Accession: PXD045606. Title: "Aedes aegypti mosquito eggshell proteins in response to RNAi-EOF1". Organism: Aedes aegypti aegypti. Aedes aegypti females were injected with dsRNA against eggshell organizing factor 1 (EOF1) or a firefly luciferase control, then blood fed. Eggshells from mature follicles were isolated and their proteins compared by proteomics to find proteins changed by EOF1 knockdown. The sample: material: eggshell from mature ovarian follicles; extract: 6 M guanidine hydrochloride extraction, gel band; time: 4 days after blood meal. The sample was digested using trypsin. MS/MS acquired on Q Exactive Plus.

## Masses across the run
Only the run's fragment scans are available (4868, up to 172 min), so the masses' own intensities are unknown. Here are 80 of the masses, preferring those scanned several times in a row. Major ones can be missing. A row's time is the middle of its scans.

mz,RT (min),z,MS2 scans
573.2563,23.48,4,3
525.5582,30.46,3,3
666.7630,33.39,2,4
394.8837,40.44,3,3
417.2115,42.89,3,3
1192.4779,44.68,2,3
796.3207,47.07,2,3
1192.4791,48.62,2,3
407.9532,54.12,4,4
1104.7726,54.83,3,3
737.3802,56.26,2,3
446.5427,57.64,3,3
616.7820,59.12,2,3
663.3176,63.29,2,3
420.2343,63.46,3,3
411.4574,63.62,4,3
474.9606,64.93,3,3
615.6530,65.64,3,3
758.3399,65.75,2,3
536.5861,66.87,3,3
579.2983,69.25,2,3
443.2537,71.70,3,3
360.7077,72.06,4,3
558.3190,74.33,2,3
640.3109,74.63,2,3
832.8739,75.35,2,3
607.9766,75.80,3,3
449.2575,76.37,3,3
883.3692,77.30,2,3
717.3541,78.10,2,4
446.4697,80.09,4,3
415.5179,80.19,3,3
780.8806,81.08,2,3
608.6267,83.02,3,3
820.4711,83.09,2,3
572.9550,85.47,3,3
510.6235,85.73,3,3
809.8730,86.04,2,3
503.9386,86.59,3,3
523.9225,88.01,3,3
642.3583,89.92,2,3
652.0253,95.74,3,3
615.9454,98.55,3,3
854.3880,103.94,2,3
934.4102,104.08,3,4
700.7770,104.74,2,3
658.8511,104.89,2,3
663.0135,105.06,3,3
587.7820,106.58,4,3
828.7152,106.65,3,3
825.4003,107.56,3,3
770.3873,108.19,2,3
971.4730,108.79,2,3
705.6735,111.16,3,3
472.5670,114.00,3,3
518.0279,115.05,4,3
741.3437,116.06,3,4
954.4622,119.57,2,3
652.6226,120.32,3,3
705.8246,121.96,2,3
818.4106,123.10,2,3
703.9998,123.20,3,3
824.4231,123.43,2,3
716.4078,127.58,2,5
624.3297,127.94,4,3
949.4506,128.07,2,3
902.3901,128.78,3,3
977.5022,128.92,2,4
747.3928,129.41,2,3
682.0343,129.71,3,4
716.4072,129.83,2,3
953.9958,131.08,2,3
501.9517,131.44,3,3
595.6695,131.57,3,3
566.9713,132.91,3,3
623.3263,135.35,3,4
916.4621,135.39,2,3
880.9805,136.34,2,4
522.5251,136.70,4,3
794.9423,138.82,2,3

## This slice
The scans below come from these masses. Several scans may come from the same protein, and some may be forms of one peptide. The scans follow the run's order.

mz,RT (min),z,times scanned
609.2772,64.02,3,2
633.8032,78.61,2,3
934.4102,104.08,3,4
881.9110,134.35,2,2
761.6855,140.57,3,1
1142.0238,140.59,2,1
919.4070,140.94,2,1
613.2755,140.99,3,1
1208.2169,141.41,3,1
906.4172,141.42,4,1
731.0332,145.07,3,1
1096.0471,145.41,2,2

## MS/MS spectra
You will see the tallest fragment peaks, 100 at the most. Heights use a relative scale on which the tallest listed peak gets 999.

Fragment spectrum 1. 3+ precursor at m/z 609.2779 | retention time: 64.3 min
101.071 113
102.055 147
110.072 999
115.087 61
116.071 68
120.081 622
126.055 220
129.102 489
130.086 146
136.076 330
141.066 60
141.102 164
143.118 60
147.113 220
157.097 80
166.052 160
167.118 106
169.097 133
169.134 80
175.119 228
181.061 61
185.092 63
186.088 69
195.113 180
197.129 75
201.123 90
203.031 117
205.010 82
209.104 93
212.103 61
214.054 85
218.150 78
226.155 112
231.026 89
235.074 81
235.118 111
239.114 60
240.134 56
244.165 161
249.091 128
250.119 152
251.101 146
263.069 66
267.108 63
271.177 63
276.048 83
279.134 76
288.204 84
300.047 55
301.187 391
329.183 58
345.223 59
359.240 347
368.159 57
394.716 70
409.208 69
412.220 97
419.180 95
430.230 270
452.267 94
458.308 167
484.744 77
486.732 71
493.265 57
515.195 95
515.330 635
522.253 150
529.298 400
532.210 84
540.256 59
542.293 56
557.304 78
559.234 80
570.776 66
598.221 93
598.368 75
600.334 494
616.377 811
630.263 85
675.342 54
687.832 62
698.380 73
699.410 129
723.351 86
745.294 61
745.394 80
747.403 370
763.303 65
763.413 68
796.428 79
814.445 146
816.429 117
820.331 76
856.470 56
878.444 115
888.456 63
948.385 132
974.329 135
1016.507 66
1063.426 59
First choice: TM(ox)EHTFGQDM(ox)TGVALR, 99%
From: Vitellogenin-A1 (VGA1, Q16927)
Assigned peaks: Q immonium 101.071, E immonium 102.055, H immonium 110.072, F immonium 120.081, y1 175.119, b2-CH4SO 185.092, b2 249.091, y2-NH3 271.177, y2 288.204, internal TGVA 329.183, y3 359.240, internal EHT 368.159, y4 458.308, b4 515.195, y5 515.330, b9++ 532.210, b5-H2O 598.221, y6-H2O 598.368, y6 616.377, y7-CH4SO 699.410, b6-H2O 745.294, y7-H2O 745.394, b6 763.303, y7 763.413, y8-CH4SO 814.445, b7 820.331, y8 878.444, b8 948.385, b9 1063.426

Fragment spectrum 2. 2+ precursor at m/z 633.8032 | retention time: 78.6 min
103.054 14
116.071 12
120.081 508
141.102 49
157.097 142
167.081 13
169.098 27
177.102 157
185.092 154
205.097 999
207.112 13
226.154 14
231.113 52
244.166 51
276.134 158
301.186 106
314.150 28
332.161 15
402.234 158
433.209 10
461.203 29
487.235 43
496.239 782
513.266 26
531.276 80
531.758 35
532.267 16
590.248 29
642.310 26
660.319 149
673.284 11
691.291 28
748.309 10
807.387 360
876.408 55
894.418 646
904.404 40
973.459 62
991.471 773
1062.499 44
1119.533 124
First choice: FGAPSFEETGPK, 99%
From: Vitellogenin-A1 (VGA1, Q16927)
Assigned peaks: F immonium 120.081, internal AP-CO 141.102, internal PS-CO 157.097, internal PS-H2O 167.081, internal AP 169.098, a2 177.102, internal PS 185.092, b2 205.097, y2-H2O 226.154, y2 244.166, b3 276.134, y3 301.186, internal PSF-H2O 314.150, internal PSF 332.161, y4 402.234, internal PSFE 461.203, y9-H2O++ 487.235, y9++ 496.239, y5-H2O 513.266, y5 531.276, y10++ 531.758, internal PSFEE 590.248, y6-H2O 642.310, y6 660.319, internal PSFEET 691.291, y7 807.387, y8-H2O 876.408, y8 894.418, y9-H2O 973.459, y9 991.471, y10 1062.499, y11 1119.533

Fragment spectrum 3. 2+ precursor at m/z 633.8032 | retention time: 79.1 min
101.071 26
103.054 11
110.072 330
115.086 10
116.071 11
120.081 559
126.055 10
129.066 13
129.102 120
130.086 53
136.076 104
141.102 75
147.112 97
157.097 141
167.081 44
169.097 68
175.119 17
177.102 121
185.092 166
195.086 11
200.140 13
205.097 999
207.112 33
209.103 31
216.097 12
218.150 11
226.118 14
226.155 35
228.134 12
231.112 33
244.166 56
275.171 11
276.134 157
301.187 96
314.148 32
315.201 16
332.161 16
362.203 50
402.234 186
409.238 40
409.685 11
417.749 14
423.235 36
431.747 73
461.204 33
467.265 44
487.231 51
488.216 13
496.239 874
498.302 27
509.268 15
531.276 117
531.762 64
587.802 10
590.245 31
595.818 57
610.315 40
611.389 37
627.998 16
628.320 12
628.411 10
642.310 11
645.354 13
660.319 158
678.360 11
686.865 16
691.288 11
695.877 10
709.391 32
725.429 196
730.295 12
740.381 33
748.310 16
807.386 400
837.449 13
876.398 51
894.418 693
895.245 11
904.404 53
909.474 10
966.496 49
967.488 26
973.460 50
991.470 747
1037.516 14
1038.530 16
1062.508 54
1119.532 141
Same precursor as scan 2. The peaks in common include scan 2's y6, y7, y8, y9, y9++, y10, y10++ and y11.
First choice: FGAPSFEETGPK, 99%
From: Vitellogenin-A1 (VGA1, Q16927)
Assigned peaks: internal GA-CO 101.071, F immonium 120.081, internal GA 129.066, y1-H2O 129.102, y1-NH3 130.086, internal AP-CO 141.102, y1 147.112, internal PS-CO 157.097, internal PS-H2O 167.081, internal AP 169.097, a2 177.102, internal PS 185.092, b2 205.097, internal GAP 226.118, y2-H2O 226.155, y2 244.166, b3 276.134, y3 301.187, internal PSF-H2O 314.148, internal PSF 332.161, y4 402.234, internal PSFE 461.204, y9-H2O++ 487.231, y9++ 496.239, y5 531.276, y10++ 531.762, internal PSFEE 590.245, y6-H2O 642.310, y6 660.319, internal PSFEET 691.288, y7 807.386, y8 894.418, y9-H2O 973.460, y9 991.470, y10 1062.508, y11 1119.532

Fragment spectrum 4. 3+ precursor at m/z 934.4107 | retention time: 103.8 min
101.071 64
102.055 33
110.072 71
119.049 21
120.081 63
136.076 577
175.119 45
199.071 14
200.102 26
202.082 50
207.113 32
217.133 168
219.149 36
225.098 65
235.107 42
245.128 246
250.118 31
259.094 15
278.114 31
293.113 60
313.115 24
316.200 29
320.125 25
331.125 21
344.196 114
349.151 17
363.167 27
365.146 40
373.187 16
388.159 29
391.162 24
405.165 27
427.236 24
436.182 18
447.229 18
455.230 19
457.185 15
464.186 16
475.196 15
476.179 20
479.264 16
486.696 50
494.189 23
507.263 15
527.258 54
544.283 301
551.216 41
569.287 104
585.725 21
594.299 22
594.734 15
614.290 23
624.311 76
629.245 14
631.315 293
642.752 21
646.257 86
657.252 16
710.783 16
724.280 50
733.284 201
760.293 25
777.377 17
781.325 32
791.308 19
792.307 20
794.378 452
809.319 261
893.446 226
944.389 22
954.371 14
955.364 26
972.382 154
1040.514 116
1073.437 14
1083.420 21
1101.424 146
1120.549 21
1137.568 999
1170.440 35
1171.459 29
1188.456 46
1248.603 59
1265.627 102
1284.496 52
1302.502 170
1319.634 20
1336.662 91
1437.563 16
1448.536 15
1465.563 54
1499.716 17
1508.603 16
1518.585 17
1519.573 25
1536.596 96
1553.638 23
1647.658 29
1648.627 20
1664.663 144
First choice: HSYSGNYYESNYAQPFVYSPGSQR, 99%
From: Vitellogenin-A1 (VGA1, Q16927)
Assigned peaks: Q immonium 101.071, E immonium 102.055, H immonium 110.072, F immonium 120.081, Y immonium 136.076, y1 175.119, internal AQ 200.102, internal SN 202.082, internal YA-CO 207.113, internal PF-CO 217.133, b2 225.098, internal YA 235.107, internal PF 245.128, internal NY-CO 250.118, internal NY 278.114, internal YE 293.113, internal ESN-H2O 313.115, internal ESN 331.125, internal PFV 344.196, internal NYA 349.151, internal YAQ 363.167, internal SNY 365.146, internal QPF 373.187, b3 388.159, b7++ 405.165, internal SNYA 436.182, y4 447.229, b4-H2O 457.185, b4 475.196, b8++ 486.696, internal YESN 494.189, y5-NH3 527.258, y5 544.283, b9++ 551.216, y10++ 569.287, b10-H2O++ 585.725, b10++ 594.734, y6-NH3 614.290, y11-H2O++ 624.311, y6 631.315, b11-H2O++ 642.752, b6 646.257, b12-H2O++ 724.280, b12++ 733.284, b13-NH3++ 760.293, a7 781.325, b7-H2O 791.308, y7 794.378, b7 809.319, y8 893.446, a8 944.389, b8-H2O 954.371, b8-NH3 955.364, b8 972.382, y9 1040.514, a9 1073.437, b9-H2O 1083.420, b9 1101.424, y10-NH3 1120.549, y10 1137.568, b10-H2O 1170.440, b10 1188.456, y11-NH3 1248.603, y11 1265.627, b11-H2O 1284.496, b11 1302.502, y12-NH3 1319.634, y12 1336.662, a12 1437.563, b12-NH3 1448.536, b12 1465.563, y13 1499.716, a13 1508.603, b13-H2O 1518.585, b13-NH3 1519.573, b13 1536.596, b14 1664.663

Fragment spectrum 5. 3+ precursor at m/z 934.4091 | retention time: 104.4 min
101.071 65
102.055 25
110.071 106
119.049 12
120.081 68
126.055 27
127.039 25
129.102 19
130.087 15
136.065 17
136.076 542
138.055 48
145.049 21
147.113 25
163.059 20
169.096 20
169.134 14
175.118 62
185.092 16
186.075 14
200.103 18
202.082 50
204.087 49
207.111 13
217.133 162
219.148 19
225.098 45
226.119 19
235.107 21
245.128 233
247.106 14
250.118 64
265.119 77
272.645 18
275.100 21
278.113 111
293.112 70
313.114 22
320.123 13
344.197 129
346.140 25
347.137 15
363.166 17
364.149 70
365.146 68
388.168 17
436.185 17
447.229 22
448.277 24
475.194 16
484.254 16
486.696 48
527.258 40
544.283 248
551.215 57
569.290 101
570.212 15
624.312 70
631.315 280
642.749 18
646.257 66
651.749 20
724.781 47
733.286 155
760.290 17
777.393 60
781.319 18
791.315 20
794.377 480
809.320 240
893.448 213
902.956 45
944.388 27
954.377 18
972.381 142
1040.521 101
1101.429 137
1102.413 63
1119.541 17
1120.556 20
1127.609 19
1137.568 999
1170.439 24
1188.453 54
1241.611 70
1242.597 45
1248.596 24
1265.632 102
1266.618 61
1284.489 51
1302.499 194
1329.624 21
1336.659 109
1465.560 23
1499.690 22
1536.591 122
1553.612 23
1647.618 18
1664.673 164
The same precursor as scan 4. Shared peaks include that scan's y6, y7, y8, y9, y10, y10++, y11 and y12.
First choice: HSYSGNYYESNYAQPFVYSPGSQR, 99%
From: Vitellogenin-A1 (VGA1, Q16927)
Assigned peaks: Q immonium 101.071, E immonium 102.055, H immonium 110.071, F immonium 120.081, Y immonium 136.076, y1 175.118, internal SP 185.092, internal AQ 200.103, internal SN 202.082, internal YA-CO 207.111, internal PF-CO 217.133, b2 225.098, internal QP 226.119, internal YA 235.107, internal PF 245.128, internal NY-CO 250.118, internal YE-CO 265.119, y5++ 272.645, internal YE-H2O 275.100, internal NY 278.113, internal YE 293.112, internal PFV 344.197, internal SNY-H2O 347.137, internal YAQ 363.166, internal SNY 365.146, internal SNYA 436.185, y4 447.229, b4 475.194, b8++ 486.696, y5-NH3 527.258, y5 544.283, b9++ 551.215, y10++ 569.290, y11-H2O++ 624.312, y6 631.315, b11-H2O++ 642.749, b6 646.257, b11++ 651.749, b12-NH3++ 724.781, b12++ 733.286, b13-NH3++ 760.290, b7-H2O 791.315, y7 794.377, b7 809.320, y8 893.448, a8 944.388, b8-H2O 954.377, b8 972.381, y9 1040.521, b9 1101.429, y10-H2O 1119.541, y10-NH3 1120.556, y10 1137.568, b10-H2O 1170.439, b10 1188.453, y11-NH3 1248.596, y11 1265.632, b11-H2O 1284.489, b11 1302.499, y12 1336.659, b12 1465.560, b13 1536.591, b14-NH3 1647.618, b14 1664.673

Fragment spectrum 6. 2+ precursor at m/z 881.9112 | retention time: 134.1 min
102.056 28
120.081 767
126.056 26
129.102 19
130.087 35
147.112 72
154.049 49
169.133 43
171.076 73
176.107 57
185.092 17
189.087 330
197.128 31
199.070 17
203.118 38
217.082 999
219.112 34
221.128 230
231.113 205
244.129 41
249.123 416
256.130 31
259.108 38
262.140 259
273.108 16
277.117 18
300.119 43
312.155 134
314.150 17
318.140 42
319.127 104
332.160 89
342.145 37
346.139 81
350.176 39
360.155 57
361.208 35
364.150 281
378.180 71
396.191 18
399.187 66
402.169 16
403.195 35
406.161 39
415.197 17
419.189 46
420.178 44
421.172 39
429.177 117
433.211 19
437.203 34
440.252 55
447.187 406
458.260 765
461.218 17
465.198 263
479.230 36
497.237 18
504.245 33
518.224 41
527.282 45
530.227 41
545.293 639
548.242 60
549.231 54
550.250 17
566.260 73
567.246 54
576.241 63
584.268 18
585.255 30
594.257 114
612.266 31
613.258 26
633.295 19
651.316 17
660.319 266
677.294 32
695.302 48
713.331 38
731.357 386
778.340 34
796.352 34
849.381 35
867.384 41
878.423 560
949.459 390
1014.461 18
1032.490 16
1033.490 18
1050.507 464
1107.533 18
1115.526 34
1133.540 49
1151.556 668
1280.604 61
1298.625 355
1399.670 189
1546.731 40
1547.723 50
First choice: SEFTFTTAFADSPVDK, 99%
From: Vitellogenin-A1 (VGA1, Q16927)
Assigned peaks: E immonium 102.056, F immonium 120.081, y1-H2O 129.102, y1-NH3 130.087, y1 147.112, internal PV-CO 169.133, internal SP 185.092, a2 189.087, internal PV 197.128, b2-H2O 199.070, b2 217.082, internal AF 219.112, internal FT-CO 221.128, internal FT-H2O 231.113, y2-H2O 244.129, internal FT 249.123, internal EF-H2O 259.108, y2 262.140, internal EF 277.117, internal DSP 300.119, internal PVD 312.155, b3-H2O 346.139, y3 361.208, b3 364.150, internal FTF-H2O 378.180, internal FTF 396.191, internal DSPV 399.187, internal FADS 421.172, a4 437.203, y4-H2O 440.252, b4-H2O 447.187, y4 458.260, b4 465.198, internal FTFT 497.237, y5-H2O 527.282, y5 545.293, a5 584.268, b5-H2O 594.257, b5 612.266, y6 660.319, b6-H2O 695.302, y7 731.357, b7-H2O 796.352, b8-H2O 867.384, y8 878.423, y9 949.459, b9-H2O 1014.461, y10-H2O 1032.490, y10-NH3 1033.490, y10 1050.507, y11-H2O 1133.540, y11 1151.556, y12-H2O 1280.604, y12 1298.625, y13 1399.670, y14 1546.731, y14 M+1 1547.723

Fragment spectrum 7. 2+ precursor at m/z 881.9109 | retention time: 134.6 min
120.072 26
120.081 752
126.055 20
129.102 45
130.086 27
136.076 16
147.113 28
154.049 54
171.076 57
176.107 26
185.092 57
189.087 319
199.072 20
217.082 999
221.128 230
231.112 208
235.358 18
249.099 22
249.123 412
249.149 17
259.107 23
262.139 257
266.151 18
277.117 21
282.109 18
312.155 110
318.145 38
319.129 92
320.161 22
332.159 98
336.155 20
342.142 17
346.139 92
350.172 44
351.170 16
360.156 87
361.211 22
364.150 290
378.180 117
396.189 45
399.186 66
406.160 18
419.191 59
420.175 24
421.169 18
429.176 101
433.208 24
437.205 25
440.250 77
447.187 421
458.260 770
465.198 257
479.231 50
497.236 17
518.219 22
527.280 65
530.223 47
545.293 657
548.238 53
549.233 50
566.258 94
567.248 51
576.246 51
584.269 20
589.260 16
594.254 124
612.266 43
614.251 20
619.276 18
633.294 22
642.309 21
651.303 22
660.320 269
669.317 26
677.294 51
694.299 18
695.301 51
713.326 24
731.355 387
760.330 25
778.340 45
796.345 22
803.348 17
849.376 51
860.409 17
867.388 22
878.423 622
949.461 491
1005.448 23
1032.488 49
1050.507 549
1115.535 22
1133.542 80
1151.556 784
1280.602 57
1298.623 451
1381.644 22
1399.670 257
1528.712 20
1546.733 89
The same precursor as scan 6. Recurring here: that scan's y7, y8, y9, y10, y11, y12, y13 and y14.
First choice: SEFTFTTAFADSPVDK, 99%
From: Vitellogenin-A1 (VGA1, Q16927)
Assigned peaks: F immonium 120.081, y1-H2O 129.102, y1-NH3 130.086, y1 147.113, internal SP 185.092, a2 189.087, b2-H2O 199.072, b2 217.082, internal FT-CO 221.128, internal FT-H2O 231.112, internal FT 249.123, internal EF-H2O 259.107, y2 262.139, internal EF 277.117, internal PVD 312.155, internal TAF 320.161, internal TFT-H2O 332.159, a3 336.155, b3-H2O 346.139, internal TFT 350.172, y3 361.211, b3 364.150, internal FTF-H2O 378.180, internal FTF 396.189, internal DSPV 399.186, internal FADS 421.169, a4 437.205, y4-H2O 440.250, b4-H2O 447.187, y4 458.260, b4 465.198, internal FTFT 497.236, y5-H2O 527.280, y5 545.293, a5 584.269, b5-H2O 594.254, b5 612.266, y6-H2O 642.309, y6 660.320, b6-H2O 695.301, y7 731.355, b7-H2O 796.345, y8-H2O 860.409, b8-H2O 867.388, y8 878.423, y9 949.461, y10 1050.507, y11-H2O 1133.542, y11 1151.556, y12 1298.623, y13 1399.670, y14 1546.733

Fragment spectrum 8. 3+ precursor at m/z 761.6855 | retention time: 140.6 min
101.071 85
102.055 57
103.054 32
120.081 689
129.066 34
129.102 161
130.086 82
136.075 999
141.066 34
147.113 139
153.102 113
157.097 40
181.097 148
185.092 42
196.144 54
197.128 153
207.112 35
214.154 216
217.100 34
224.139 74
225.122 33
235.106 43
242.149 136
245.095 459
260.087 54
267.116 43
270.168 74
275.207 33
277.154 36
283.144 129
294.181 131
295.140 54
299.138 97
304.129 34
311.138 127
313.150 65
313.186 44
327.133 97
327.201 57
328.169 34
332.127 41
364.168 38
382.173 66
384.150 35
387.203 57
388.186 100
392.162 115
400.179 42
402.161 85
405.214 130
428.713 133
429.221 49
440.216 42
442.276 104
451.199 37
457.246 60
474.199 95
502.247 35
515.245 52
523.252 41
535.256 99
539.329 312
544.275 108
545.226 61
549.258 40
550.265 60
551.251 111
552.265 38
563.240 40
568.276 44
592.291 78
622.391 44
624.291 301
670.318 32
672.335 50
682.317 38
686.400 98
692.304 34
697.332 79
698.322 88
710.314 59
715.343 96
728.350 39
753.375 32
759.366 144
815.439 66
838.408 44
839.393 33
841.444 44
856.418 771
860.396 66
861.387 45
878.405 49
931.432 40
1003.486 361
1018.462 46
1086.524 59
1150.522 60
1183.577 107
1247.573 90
First choice: QLYYFYASPM(ox)FPSQSYFK, 99%
From: Vitellogenin-A1 (VGA1, Q16927)
Assigned peaks: a1 101.071, F immonium 120.081, y1-H2O 129.102, y1-NH3 130.086, Y immonium 136.075, y1 147.113, internal SP-CO 157.097, internal SP 185.092, internal YA-CO 207.112, a2 214.154, internal PM(ox)-CO 217.100, b2-H2O 224.139, b2-NH3 225.122, internal YA 235.106, b2 242.149, internal PM(ox) 245.095, y2-NH3 277.154, internal YF-CO 283.144, y2 294.181, internal PSQ-H2O 295.140, internal YY-CO 299.138, internal YF 311.138, internal PSQ 313.150, internal YY 327.133, internal SPM(ox) 332.127, internal FYA 382.173, b3-H2O 387.203, b3-NH3 388.186, internal PM(ox)F 392.162, internal PSQS 400.179, b3 405.214, y7++ 428.713, y3-NH3 440.216, y3 457.246, internal YYF 474.199, y8++ 502.247, y4 544.275, b4-H2O 550.265, b4-NH3 551.251, b4 568.276, y10-CH4SO++ 592.291, y10++ 624.291, y5 672.335, b5-H2O 697.332, b5-NH3 698.322, internal PSQSYF 710.314, b5 715.343, y6 759.366, y7-H2O 838.408, y7-NH3 839.393, y7 856.418, b6-H2O 860.396, b6-NH3 861.387, b6 878.405, b7-H2O 931.432, y8 1003.486, b8-H2O 1018.462, y9-CH4SO 1086.524, y9 1150.522, y10-CH4SO 1183.577, y10 1247.573

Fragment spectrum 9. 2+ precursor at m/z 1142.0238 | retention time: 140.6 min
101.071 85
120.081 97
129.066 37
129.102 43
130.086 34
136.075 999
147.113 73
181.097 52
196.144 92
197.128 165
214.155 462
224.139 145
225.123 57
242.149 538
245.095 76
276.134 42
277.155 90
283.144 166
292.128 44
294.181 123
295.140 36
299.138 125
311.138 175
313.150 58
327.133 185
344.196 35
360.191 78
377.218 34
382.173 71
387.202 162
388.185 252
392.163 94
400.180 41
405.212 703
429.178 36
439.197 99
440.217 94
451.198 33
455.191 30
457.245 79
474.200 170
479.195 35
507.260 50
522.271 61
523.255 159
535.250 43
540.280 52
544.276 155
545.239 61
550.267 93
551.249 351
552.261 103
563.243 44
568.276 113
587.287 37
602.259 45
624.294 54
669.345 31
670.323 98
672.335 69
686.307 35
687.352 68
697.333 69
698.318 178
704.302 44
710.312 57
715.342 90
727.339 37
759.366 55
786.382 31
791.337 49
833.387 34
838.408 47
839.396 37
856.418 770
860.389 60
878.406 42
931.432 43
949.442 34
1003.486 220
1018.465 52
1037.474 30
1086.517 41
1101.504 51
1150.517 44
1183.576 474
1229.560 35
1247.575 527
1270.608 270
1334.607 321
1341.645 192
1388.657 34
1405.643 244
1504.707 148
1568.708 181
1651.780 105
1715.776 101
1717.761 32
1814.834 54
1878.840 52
Same neutral mass as scan 8, in a different charge state and at about the same time. The peaks in common include that scan's y4, y5, y6, y7, y8, y9, y10 and y10++.
First choice: QLYYFYASPM(ox)FPSQSYFK, 99%
From: Vitellogenin-A1 (VGA1, Q16927)
Assigned peaks: a1 101.071, F immonium 120.081, y1-H2O 129.102, y1-NH3 130.086, Y immonium 136.075, y1 147.113, a2 214.155, b2-H2O 224.139, b2-NH3 225.123, b2 242.149, internal PM(ox) 245.095, y2-NH3 277.155, internal YF-CO 283.144, y2 294.181, internal PSQ-H2O 295.140, internal YY-CO 299.138, internal YF 311.138, internal PSQ 313.150, internal YY 327.133, a3 377.218, internal FYA 382.173, b3-H2O 387.202, b3-NH3 388.185, internal PM(ox)F 392.163, internal PSQS 400.180, b3 405.212, y3-NH3 440.217, y3 457.245, internal YYF 474.200, internal SPM(ox)F 479.195, a4 540.280, y4 544.276, internal YFYA 545.239, b4-H2O 550.267, b4-NH3 551.249, internal PSQSY 563.243, b4 568.276, internal LYYF 587.287, y10++ 624.294, y5 672.335, a5 687.352, b5-H2O 697.333, b5-NH3 698.318, internal PM(ox)FPSQ 704.302, internal PSQSYF 710.312, b5 715.342, y6 759.366, y7-H2O 838.408, y7-NH3 839.396, y7 856.418, b6-H2O 860.389, b6 878.406, b7-H2O 931.432, b7 949.442, y8 1003.486, b8-H2O 1018.465, y9-CH4SO 1086.517, y9 1150.517, y10-CH4SO 1183.576, y10-H2O 1229.560, y10 1247.575, y11-CH4SO 1270.608, y11 1334.607, y12-CH4SO 1341.645, y12 1405.643, y13-CH4SO 1504.707, y13 1568.708, y14-CH4SO 1651.780, y14 1715.776, y15-CH4SO 1814.834, y15 1878.840

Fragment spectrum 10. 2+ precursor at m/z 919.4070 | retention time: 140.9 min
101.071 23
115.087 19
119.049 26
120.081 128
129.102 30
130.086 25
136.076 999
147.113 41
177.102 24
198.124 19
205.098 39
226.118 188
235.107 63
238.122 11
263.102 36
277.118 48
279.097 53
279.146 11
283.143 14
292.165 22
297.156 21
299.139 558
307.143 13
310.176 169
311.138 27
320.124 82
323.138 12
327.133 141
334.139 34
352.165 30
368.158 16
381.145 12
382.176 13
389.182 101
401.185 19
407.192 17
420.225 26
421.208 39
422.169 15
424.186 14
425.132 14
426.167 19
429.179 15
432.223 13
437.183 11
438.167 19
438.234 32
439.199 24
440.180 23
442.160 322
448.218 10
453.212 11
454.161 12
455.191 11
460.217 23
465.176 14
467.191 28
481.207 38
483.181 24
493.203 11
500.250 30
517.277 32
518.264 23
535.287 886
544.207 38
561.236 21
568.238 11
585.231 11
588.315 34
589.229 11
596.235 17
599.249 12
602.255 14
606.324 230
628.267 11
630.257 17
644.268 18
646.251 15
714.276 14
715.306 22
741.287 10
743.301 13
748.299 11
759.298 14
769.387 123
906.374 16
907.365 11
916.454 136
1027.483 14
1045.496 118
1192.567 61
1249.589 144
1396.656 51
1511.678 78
First choice: YYDFGFEFYAPQYK, 99%
From: Vitellogenin-A1 (VGA1, Q16927)
Assigned peaks: Q immonium 101.071, F immonium 120.081, y1-H2O 129.102, y1-NH3 130.086, Y immonium 136.076, y1 147.113, internal FG-CO 177.102, internal PQ-CO 198.124, internal FG 205.098, internal PQ 226.118, internal YA 235.107, internal DF 263.102, internal FE 277.118, internal YD 279.097, internal FY-CO 283.143, y2-H2O 292.165, internal APQ 297.156, a2 299.139, y2 310.176, internal FY 311.138, internal DFG 320.124, b2 327.133, internal GFE 334.139, internal FGF 352.165, internal FYA 382.176, internal PQY 389.182, y3-H2O 420.225, y3-NH3 421.208, internal EFY-H2O 422.169, internal FEF 424.186, internal YDF 426.167, y3 438.234, internal EFY 440.180, b3 442.160, internal YAPQ 460.217, internal DFGF 467.191, internal FGFE 481.207, y4-H2O 517.277, y4-NH3 518.264, y4 535.287, a4 561.236, b4 589.229, y5 606.324, b5 646.251, y6 769.387, y7 916.454, y8-H2O 1027.483, y8 1045.496, y9 1192.567, y10 1249.589, y11 1396.656, y12 1511.678

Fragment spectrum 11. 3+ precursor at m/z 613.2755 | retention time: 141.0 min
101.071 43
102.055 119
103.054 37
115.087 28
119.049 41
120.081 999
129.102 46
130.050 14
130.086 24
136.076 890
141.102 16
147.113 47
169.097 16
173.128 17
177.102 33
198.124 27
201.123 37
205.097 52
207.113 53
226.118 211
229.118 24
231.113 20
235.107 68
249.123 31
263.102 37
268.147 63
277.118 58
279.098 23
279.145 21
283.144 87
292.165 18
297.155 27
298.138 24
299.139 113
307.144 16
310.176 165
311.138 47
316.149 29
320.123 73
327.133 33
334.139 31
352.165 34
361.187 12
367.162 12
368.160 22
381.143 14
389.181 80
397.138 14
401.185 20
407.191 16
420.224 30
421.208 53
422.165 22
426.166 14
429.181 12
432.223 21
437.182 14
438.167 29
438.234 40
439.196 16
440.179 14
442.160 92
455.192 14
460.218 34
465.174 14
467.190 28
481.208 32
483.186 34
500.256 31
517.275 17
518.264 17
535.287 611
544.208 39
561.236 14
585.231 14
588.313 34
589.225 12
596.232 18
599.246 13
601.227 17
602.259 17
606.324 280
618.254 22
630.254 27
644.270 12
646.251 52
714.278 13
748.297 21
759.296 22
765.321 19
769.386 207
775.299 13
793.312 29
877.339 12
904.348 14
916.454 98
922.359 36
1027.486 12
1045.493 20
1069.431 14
Same neutral mass as scan 10, in a different charge state and at about the same time. The peaks in common include scan 10's y1, y2, y3, y4, y5, y6, y7 and y8.
First choice: YYDFGFEFYAPQYK, 99%
From: Vitellogenin-A1 (VGA1, Q16927)
Assigned peaks: Q immonium 101.071, E immonium 102.055, F immonium 120.081, y1-H2O 129.102, y1-NH3 130.086, Y immonium 136.076, internal AP-CO 141.102, y1 147.113, internal AP 169.097, internal FG-CO 177.102, internal PQ-CO 198.124, internal FG 205.097, internal YA-CO 207.113, internal PQ 226.118, internal YA 235.107, internal FE-CO 249.123, internal DF 263.102, y4++ 268.147, internal FE 277.118, internal YD 279.098, internal FY-CO 283.144, y2-H2O 292.165, internal APQ 297.155, a2 299.139, y2 310.176, internal FY 311.138, internal DFG 320.123, b2 327.133, internal GFE 334.139, internal FGF 352.165, internal PQY 389.181, y3-H2O 420.224, y3-NH3 421.208, internal YDF 426.166, y3 438.234, internal EFY 440.179, b3 442.160, internal YAPQ 460.218, internal DFGF 467.190, internal FGFE 481.208, internal YDFG 483.186, y4-H2O 517.275, y4-NH3 518.264, y4 535.287, a4 561.236, b4 589.225, y5 606.324, a5 618.254, b5 646.251, a6 765.321, y6 769.386, b6 793.312, b7-H2O 904.348, y7 916.454, b7 922.359, y8-H2O 1027.486, y8 1045.493, b8 1069.431

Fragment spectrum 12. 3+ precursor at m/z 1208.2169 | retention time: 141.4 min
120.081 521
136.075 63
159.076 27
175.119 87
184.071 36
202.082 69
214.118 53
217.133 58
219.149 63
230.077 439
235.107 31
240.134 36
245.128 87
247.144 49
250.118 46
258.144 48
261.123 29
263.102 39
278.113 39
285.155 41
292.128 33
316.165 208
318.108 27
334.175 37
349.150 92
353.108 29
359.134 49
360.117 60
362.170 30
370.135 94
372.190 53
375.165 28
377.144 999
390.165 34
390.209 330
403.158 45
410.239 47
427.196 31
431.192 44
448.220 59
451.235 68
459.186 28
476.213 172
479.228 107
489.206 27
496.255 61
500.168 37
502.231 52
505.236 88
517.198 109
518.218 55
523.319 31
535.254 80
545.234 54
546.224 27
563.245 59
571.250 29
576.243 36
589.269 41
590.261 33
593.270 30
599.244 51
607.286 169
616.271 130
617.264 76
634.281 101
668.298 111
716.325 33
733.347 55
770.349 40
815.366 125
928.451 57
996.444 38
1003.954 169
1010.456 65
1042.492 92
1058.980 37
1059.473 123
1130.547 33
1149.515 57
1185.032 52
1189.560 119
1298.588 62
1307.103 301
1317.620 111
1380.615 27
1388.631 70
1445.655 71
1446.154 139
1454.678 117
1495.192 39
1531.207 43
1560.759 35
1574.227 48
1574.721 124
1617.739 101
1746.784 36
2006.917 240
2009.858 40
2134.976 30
First choice: NDFVSAVNYPFAYQPYEYHQFNLFYDSQR, 99%
From: Vitellogenin-A1 (VGA1, Q16927)
Assigned peaks: F immonium 120.081, Y immonium 136.075, internal SA 159.076, y1 175.119, a2 202.082, internal VN 214.118, internal PF-CO 217.133, internal FV-CO 219.149, b2 230.077, internal AY 235.107, internal VSA-H2O 240.134, internal PF 245.128, internal FV 247.144, internal NY-CO 250.118, internal VSA 258.144, internal YP 261.123, internal DF 263.102, internal NY 278.113, internal AVN 285.155, internal YQ 292.128, internal PFA 316.165, internal FVS 334.175, a3 349.150, b3-H2O 359.134, b3-NH3 360.117, internal DFV 362.170, internal SAVN 372.190, internal NYP 375.165, b3 377.144, internal PYE 390.165, y3 390.209, a4 448.220, b4-NH3 459.186, b4 476.213, internal YPFA 479.228, y4 505.236, b5-H2O 545.234, b5-NH3 546.224, b5 563.245, internal PFAYQ 607.286, b6-H2O 616.271, b6 634.281, y5 668.298, b7-NH3 716.325, b7 733.347, y6 815.366, y7 928.451, y15++ 1003.954, b9 1010.456, y8 1042.492, y16-H2O++ 1058.980, y16-NH3++ 1059.473, y17++ 1149.515, y18++ 1185.032, y9 1189.560, y20-NH3++ 1298.588, y20++ 1307.103, y10 1317.620, y21++ 1388.631, y22++ 1445.655, y22++ M+1 1446.154, y11 1454.678, y23++ 1495.192, y25++ 1574.227, y25++ M+1 1574.721, y12 1617.739, y13 1746.784, y16 2134.976

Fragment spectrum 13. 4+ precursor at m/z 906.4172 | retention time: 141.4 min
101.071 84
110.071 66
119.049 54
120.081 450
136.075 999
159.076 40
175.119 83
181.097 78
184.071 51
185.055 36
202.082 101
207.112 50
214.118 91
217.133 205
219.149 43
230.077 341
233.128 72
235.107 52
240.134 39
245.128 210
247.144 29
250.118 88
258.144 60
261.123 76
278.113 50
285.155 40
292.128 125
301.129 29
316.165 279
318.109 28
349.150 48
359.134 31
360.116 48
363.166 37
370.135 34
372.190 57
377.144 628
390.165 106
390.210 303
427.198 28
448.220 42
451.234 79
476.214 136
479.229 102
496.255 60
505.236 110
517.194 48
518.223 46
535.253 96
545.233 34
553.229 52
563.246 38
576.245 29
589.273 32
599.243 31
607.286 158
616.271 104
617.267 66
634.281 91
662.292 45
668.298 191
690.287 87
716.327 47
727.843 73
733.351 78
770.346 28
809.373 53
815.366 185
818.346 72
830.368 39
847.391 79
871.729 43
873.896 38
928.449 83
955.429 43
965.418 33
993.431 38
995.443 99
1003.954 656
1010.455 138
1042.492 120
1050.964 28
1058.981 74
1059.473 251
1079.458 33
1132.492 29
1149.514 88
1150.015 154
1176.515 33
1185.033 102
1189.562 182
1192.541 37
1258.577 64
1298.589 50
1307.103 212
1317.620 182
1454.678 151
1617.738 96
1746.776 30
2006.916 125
The same neutral mass as scan 12, at another charge and at about the same time. Recurring here: scan 12's y10, y11, y12, y13, y15++, y17++, y18++ and y20++.
First choice: NDFVSAVNYPFAYQPYEYHQFNLFYDSQR, 99%
From: Vitellogenin-A1 (VGA1, Q16927)
Assigned peaks: Q immonium 101.071, H immonium 110.071, F immonium 120.081, Y immonium 136.075, internal SA 159.076, y1 175.119, a2 202.082, internal AY-CO 207.112, internal VN 214.118, internal PF-CO 217.133, internal FV-CO 219.149, b2 230.077, internal YP-CO 233.128, internal AY 235.107, internal VSA-H2O 240.134, internal PF 245.128, internal FV 247.144, internal NY-CO 250.118, internal VSA 258.144, internal YP 261.123, internal NY 278.113, internal AVN 285.155, internal YQ 292.128, internal YH 301.129, internal PFA 316.165, a3 349.150, b3-H2O 359.134, b3-NH3 360.116, internal AYQ 363.166, internal SAVN 372.190, b3 377.144, internal PYE 390.165, y3 390.210, a4 448.220, b4 476.214, internal YPFA 479.229, y4 505.236, internal QPYE 518.223, a5 535.253, b5-H2O 545.233, internal PYEY 553.229, b5 563.246, internal PFAYQ 607.286, b6-H2O 616.271, b6 634.281, y5 668.298, internal PYEYH 690.287, b7-NH3 716.327, y11++ 727.843, b7 733.351, y12++ 809.373, y6 815.366, internal PYEYHQ 818.346, b8-NH3 830.368, b8 847.391, y20+++ 871.729, y13++ 873.896, y7 928.449, y14++ 955.429, b9-NH3 993.431, y15-NH3++ 995.443, y15++ 1003.954, b9 1010.455, y8 1042.492, y16-H2O++ 1058.981, y16-NH3++ 1059.473, y17++ 1149.514, y17++ M+1 1150.015, y18-NH3++ 1176.515, y18++ 1185.033, y9 1189.562, y19++ 1258.577, y20-NH3++ 1298.589, y20++ 1307.103, y10 1317.620, y11 1454.678, y12 1617.738, y13 1746.776, y15 2006.916

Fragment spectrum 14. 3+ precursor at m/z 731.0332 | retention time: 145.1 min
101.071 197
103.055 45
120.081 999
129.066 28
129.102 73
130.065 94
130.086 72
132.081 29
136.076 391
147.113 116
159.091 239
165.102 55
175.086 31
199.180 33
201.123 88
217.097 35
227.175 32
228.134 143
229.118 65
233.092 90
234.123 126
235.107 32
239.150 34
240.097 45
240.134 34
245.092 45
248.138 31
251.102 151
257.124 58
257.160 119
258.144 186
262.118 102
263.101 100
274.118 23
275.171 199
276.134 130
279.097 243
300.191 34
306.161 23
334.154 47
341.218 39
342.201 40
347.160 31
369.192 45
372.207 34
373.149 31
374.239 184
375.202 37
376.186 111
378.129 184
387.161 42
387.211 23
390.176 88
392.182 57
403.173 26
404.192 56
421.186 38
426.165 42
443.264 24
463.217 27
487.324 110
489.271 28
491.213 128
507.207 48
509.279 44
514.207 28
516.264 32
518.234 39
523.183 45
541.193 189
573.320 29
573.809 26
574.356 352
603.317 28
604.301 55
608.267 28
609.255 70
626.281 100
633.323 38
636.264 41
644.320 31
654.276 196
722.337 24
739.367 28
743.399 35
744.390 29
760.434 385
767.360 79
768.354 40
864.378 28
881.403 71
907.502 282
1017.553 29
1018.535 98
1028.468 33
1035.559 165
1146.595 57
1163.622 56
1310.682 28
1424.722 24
First choice: YDFDLINFQQFWSLVQK, 99%
From: Vitellogenin-A1 (VGA1, Q16927)
Assigned peaks: Q immonium 101.071, F immonium 120.081, y1-H2O 129.102, y1-NH3 130.086, Y immonium 136.076, y1 147.113, W immonium 159.091, internal LI-CO 199.180, internal SL 201.123, internal LI 227.175, internal IN 228.134, internal DL 229.118, internal NF-CO 234.123, internal DF-CO 235.107, internal FQ-CO 248.138, a2 251.102, internal QQ 257.124, y2-H2O 257.160, y2-NH3 258.144, internal NF 262.118, internal DF 263.101, internal WS 274.118, y2 275.171, internal FQ 276.134, b2 279.097, internal SLV 300.191, internal FW-CO 306.161, internal FW 334.154, internal LIN 341.218, internal DLI 342.201, y6-NH3++ 372.207, y3 374.239, internal INF 375.202, internal FDL 376.186, internal DFD 378.129, internal NFQ 390.176, internal FWS-H2O 403.173, internal FQQ 404.192, internal FWS 421.186, b3 426.165, y4 487.324, internal FDLI 489.271, internal DFDL 491.213, y8-H2O++ 509.279, internal NFQQ 518.234, b4-H2O 523.183, b4 541.193, y5 574.356, a5 626.281, b5-H2O 636.264, b5 654.276, a6 739.367, y6 760.434, b6 767.360, b7-NH3 864.378, b7 881.403, y7 907.502, y8-H2O 1017.553, y8-NH3 1018.535, b8 1028.468, y8 1035.559, y9-NH3 1146.595, y9 1163.622, y10 1310.682, y11 1424.722

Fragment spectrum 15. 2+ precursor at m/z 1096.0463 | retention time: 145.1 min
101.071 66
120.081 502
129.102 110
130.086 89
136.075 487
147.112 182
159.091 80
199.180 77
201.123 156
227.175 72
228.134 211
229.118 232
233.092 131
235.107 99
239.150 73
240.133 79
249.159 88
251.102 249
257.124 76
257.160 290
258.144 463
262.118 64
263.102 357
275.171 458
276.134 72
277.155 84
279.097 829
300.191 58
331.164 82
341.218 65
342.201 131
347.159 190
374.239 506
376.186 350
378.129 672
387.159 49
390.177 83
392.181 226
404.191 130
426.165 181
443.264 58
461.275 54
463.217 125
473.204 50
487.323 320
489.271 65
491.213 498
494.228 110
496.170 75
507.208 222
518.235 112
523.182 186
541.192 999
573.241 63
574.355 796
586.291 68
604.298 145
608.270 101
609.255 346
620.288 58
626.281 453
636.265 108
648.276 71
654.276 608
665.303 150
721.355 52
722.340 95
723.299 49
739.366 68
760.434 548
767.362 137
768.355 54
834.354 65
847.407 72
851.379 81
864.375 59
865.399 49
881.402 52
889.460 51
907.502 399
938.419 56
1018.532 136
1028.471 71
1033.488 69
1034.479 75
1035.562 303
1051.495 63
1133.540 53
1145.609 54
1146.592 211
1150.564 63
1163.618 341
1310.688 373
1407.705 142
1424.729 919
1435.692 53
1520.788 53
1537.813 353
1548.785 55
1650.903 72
Same neutral mass as scan 14, at another charge and at about the same time. Shared peaks include scan 14's y4, y5, y6, y7, y8, y9, y10 and y11.
First choice: YDFDLINFQQFWSLVQK, 99%
From: Vitellogenin-A1 (VGA1, Q16927)
Assigned peaks: Q immonium 101.071, F immonium 120.081, y1-H2O 129.102, y1-NH3 130.086, Y immonium 136.075, y1 147.112, W immonium 159.091, internal LI-CO 199.180, internal SL 201.123, internal LI 227.175, internal IN 228.134, internal DL 229.118, internal DF-CO 235.107, a2 251.102, internal QQ 257.124, y2-H2O 257.160, y2-NH3 258.144, internal NF 262.118, internal DF 263.102, y2 275.171, internal FQ 276.134, b2 279.097, internal SLV 300.191, internal LIN 341.218, internal DLI 342.201, y3 374.239, internal FDL 376.186, internal DFD 378.129, internal NFQ 390.177, internal FQQ 404.191, b3 426.165, y4 487.323, internal FDLI 489.271, internal DFDL 491.213, internal NFQQ 518.235, b4-H2O 523.182, b4 541.192, y5 574.355, a5 626.281, b5-H2O 636.265, b5 654.276, a6 739.366, y6 760.434, b6 767.362, b7-NH3 864.375, b7 881.402, y7 907.502, y8-NH3 1018.532, b8 1028.471, y8 1035.562, y9-H2O 1145.609, y9-NH3 1146.592, y9 1163.618, y10 1310.688, y11-NH3 1407.705, y11 1424.729, y12-NH3 1520.788, y12 1537.813, y13 1650.903

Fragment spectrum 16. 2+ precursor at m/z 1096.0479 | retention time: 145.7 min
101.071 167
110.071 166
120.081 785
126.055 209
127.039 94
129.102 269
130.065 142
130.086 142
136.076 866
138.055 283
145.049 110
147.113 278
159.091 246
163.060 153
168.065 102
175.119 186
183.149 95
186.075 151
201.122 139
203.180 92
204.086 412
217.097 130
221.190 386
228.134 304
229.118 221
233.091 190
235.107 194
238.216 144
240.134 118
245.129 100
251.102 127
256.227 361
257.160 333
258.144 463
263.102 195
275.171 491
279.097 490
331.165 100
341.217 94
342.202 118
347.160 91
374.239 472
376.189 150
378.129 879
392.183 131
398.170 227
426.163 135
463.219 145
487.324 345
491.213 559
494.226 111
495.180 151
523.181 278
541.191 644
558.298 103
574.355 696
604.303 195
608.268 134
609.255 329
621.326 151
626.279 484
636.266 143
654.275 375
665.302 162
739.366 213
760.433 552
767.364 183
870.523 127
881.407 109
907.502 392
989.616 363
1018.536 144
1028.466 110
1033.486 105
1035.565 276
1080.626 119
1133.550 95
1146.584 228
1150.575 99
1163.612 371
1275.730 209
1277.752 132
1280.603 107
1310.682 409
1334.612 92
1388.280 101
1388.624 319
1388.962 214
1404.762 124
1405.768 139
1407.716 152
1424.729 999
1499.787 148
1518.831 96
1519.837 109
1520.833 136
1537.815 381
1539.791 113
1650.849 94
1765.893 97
Same precursor as scan 15. Shared peaks include that scan's y5, y6, y7, y8, y9, y10, y11 and y12.
First choice: YDFDLINFQQFWSLVQK, 99%
From: Vitellogenin-A1 (VGA1, Q16927)
Assigned peaks: Q immonium 101.071, F immonium 120.081, y1-H2O 129.102, y1-NH3 130.086, Y immonium 136.076, y1 147.113, W immonium 159.091, internal SL 201.122, internal IN 228.134, internal DL 229.118, internal DF-CO 235.107, a2 251.102, y2-H2O 257.160, y2-NH3 258.144, internal DF 263.102, y2 275.171, b2 279.097, internal LIN 341.217, internal DLI 342.202, y3 374.239, internal FDL 376.189, internal DFD 378.129, a3 398.170, b3 426.163, y4 487.324, internal DFDL 491.213, b4-H2O 523.181, b4 541.191, y5 574.355, a5 626.279, b5-H2O 636.266, b5 654.275, a6 739.366, y6 760.433, b6 767.364, b7 881.407, y7 907.502, y8-NH3 1018.536, b8 1028.466, y8 1035.565, y9-NH3 1146.584, y9 1163.612, y10 1310.682, y11-NH3 1407.716, y11 1424.729, y12 1537.815

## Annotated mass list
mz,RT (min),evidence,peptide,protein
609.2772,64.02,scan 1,TM(ox)EHTFGQDM(ox)TGVALR,VGA1
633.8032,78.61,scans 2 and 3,FGAPSFEETGPK,VGA1
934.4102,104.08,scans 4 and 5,HSYSGNYYESNYAQPFVYSPGSQR,VGA1
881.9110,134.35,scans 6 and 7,SEFTFTTAFADSPVDK,VGA1
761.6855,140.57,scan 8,QLYYFYASPM(ox)FPSQSYFK,VGA1
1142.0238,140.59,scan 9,QLYYFYASPM(ox)FPSQSYFK,VGA1
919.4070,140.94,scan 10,YYDFGFEFYAPQYK,VGA1
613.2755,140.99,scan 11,YYDFGFEFYAPQYK,VGA1
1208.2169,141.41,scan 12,NDFVSAVNYPFAYQPYEYHQFNLFYDSQR,VGA1
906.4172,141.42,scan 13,NDFVSAVNYPFAYQPYEYHQFNLFYDSQR,VGA1
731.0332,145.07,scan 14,YDFDLINFQQFWSLVQK,VGA1
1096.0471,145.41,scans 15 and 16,YDFDLINFQQFWSLVQK,VGA1

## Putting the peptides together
- Scans 1, 2, 3, 4, 5, 6, 7, 8, 9, 10, 11, 12, 13, 14, 15 and 16: 8 peptides of Vitellogenin-A1 (VGA1, Q16927). These scans cover residues 1341-1356, 1361-1406, 1420-1431, 1437-1460, 1480-1509 and 1513-1530 of its 2169 residues.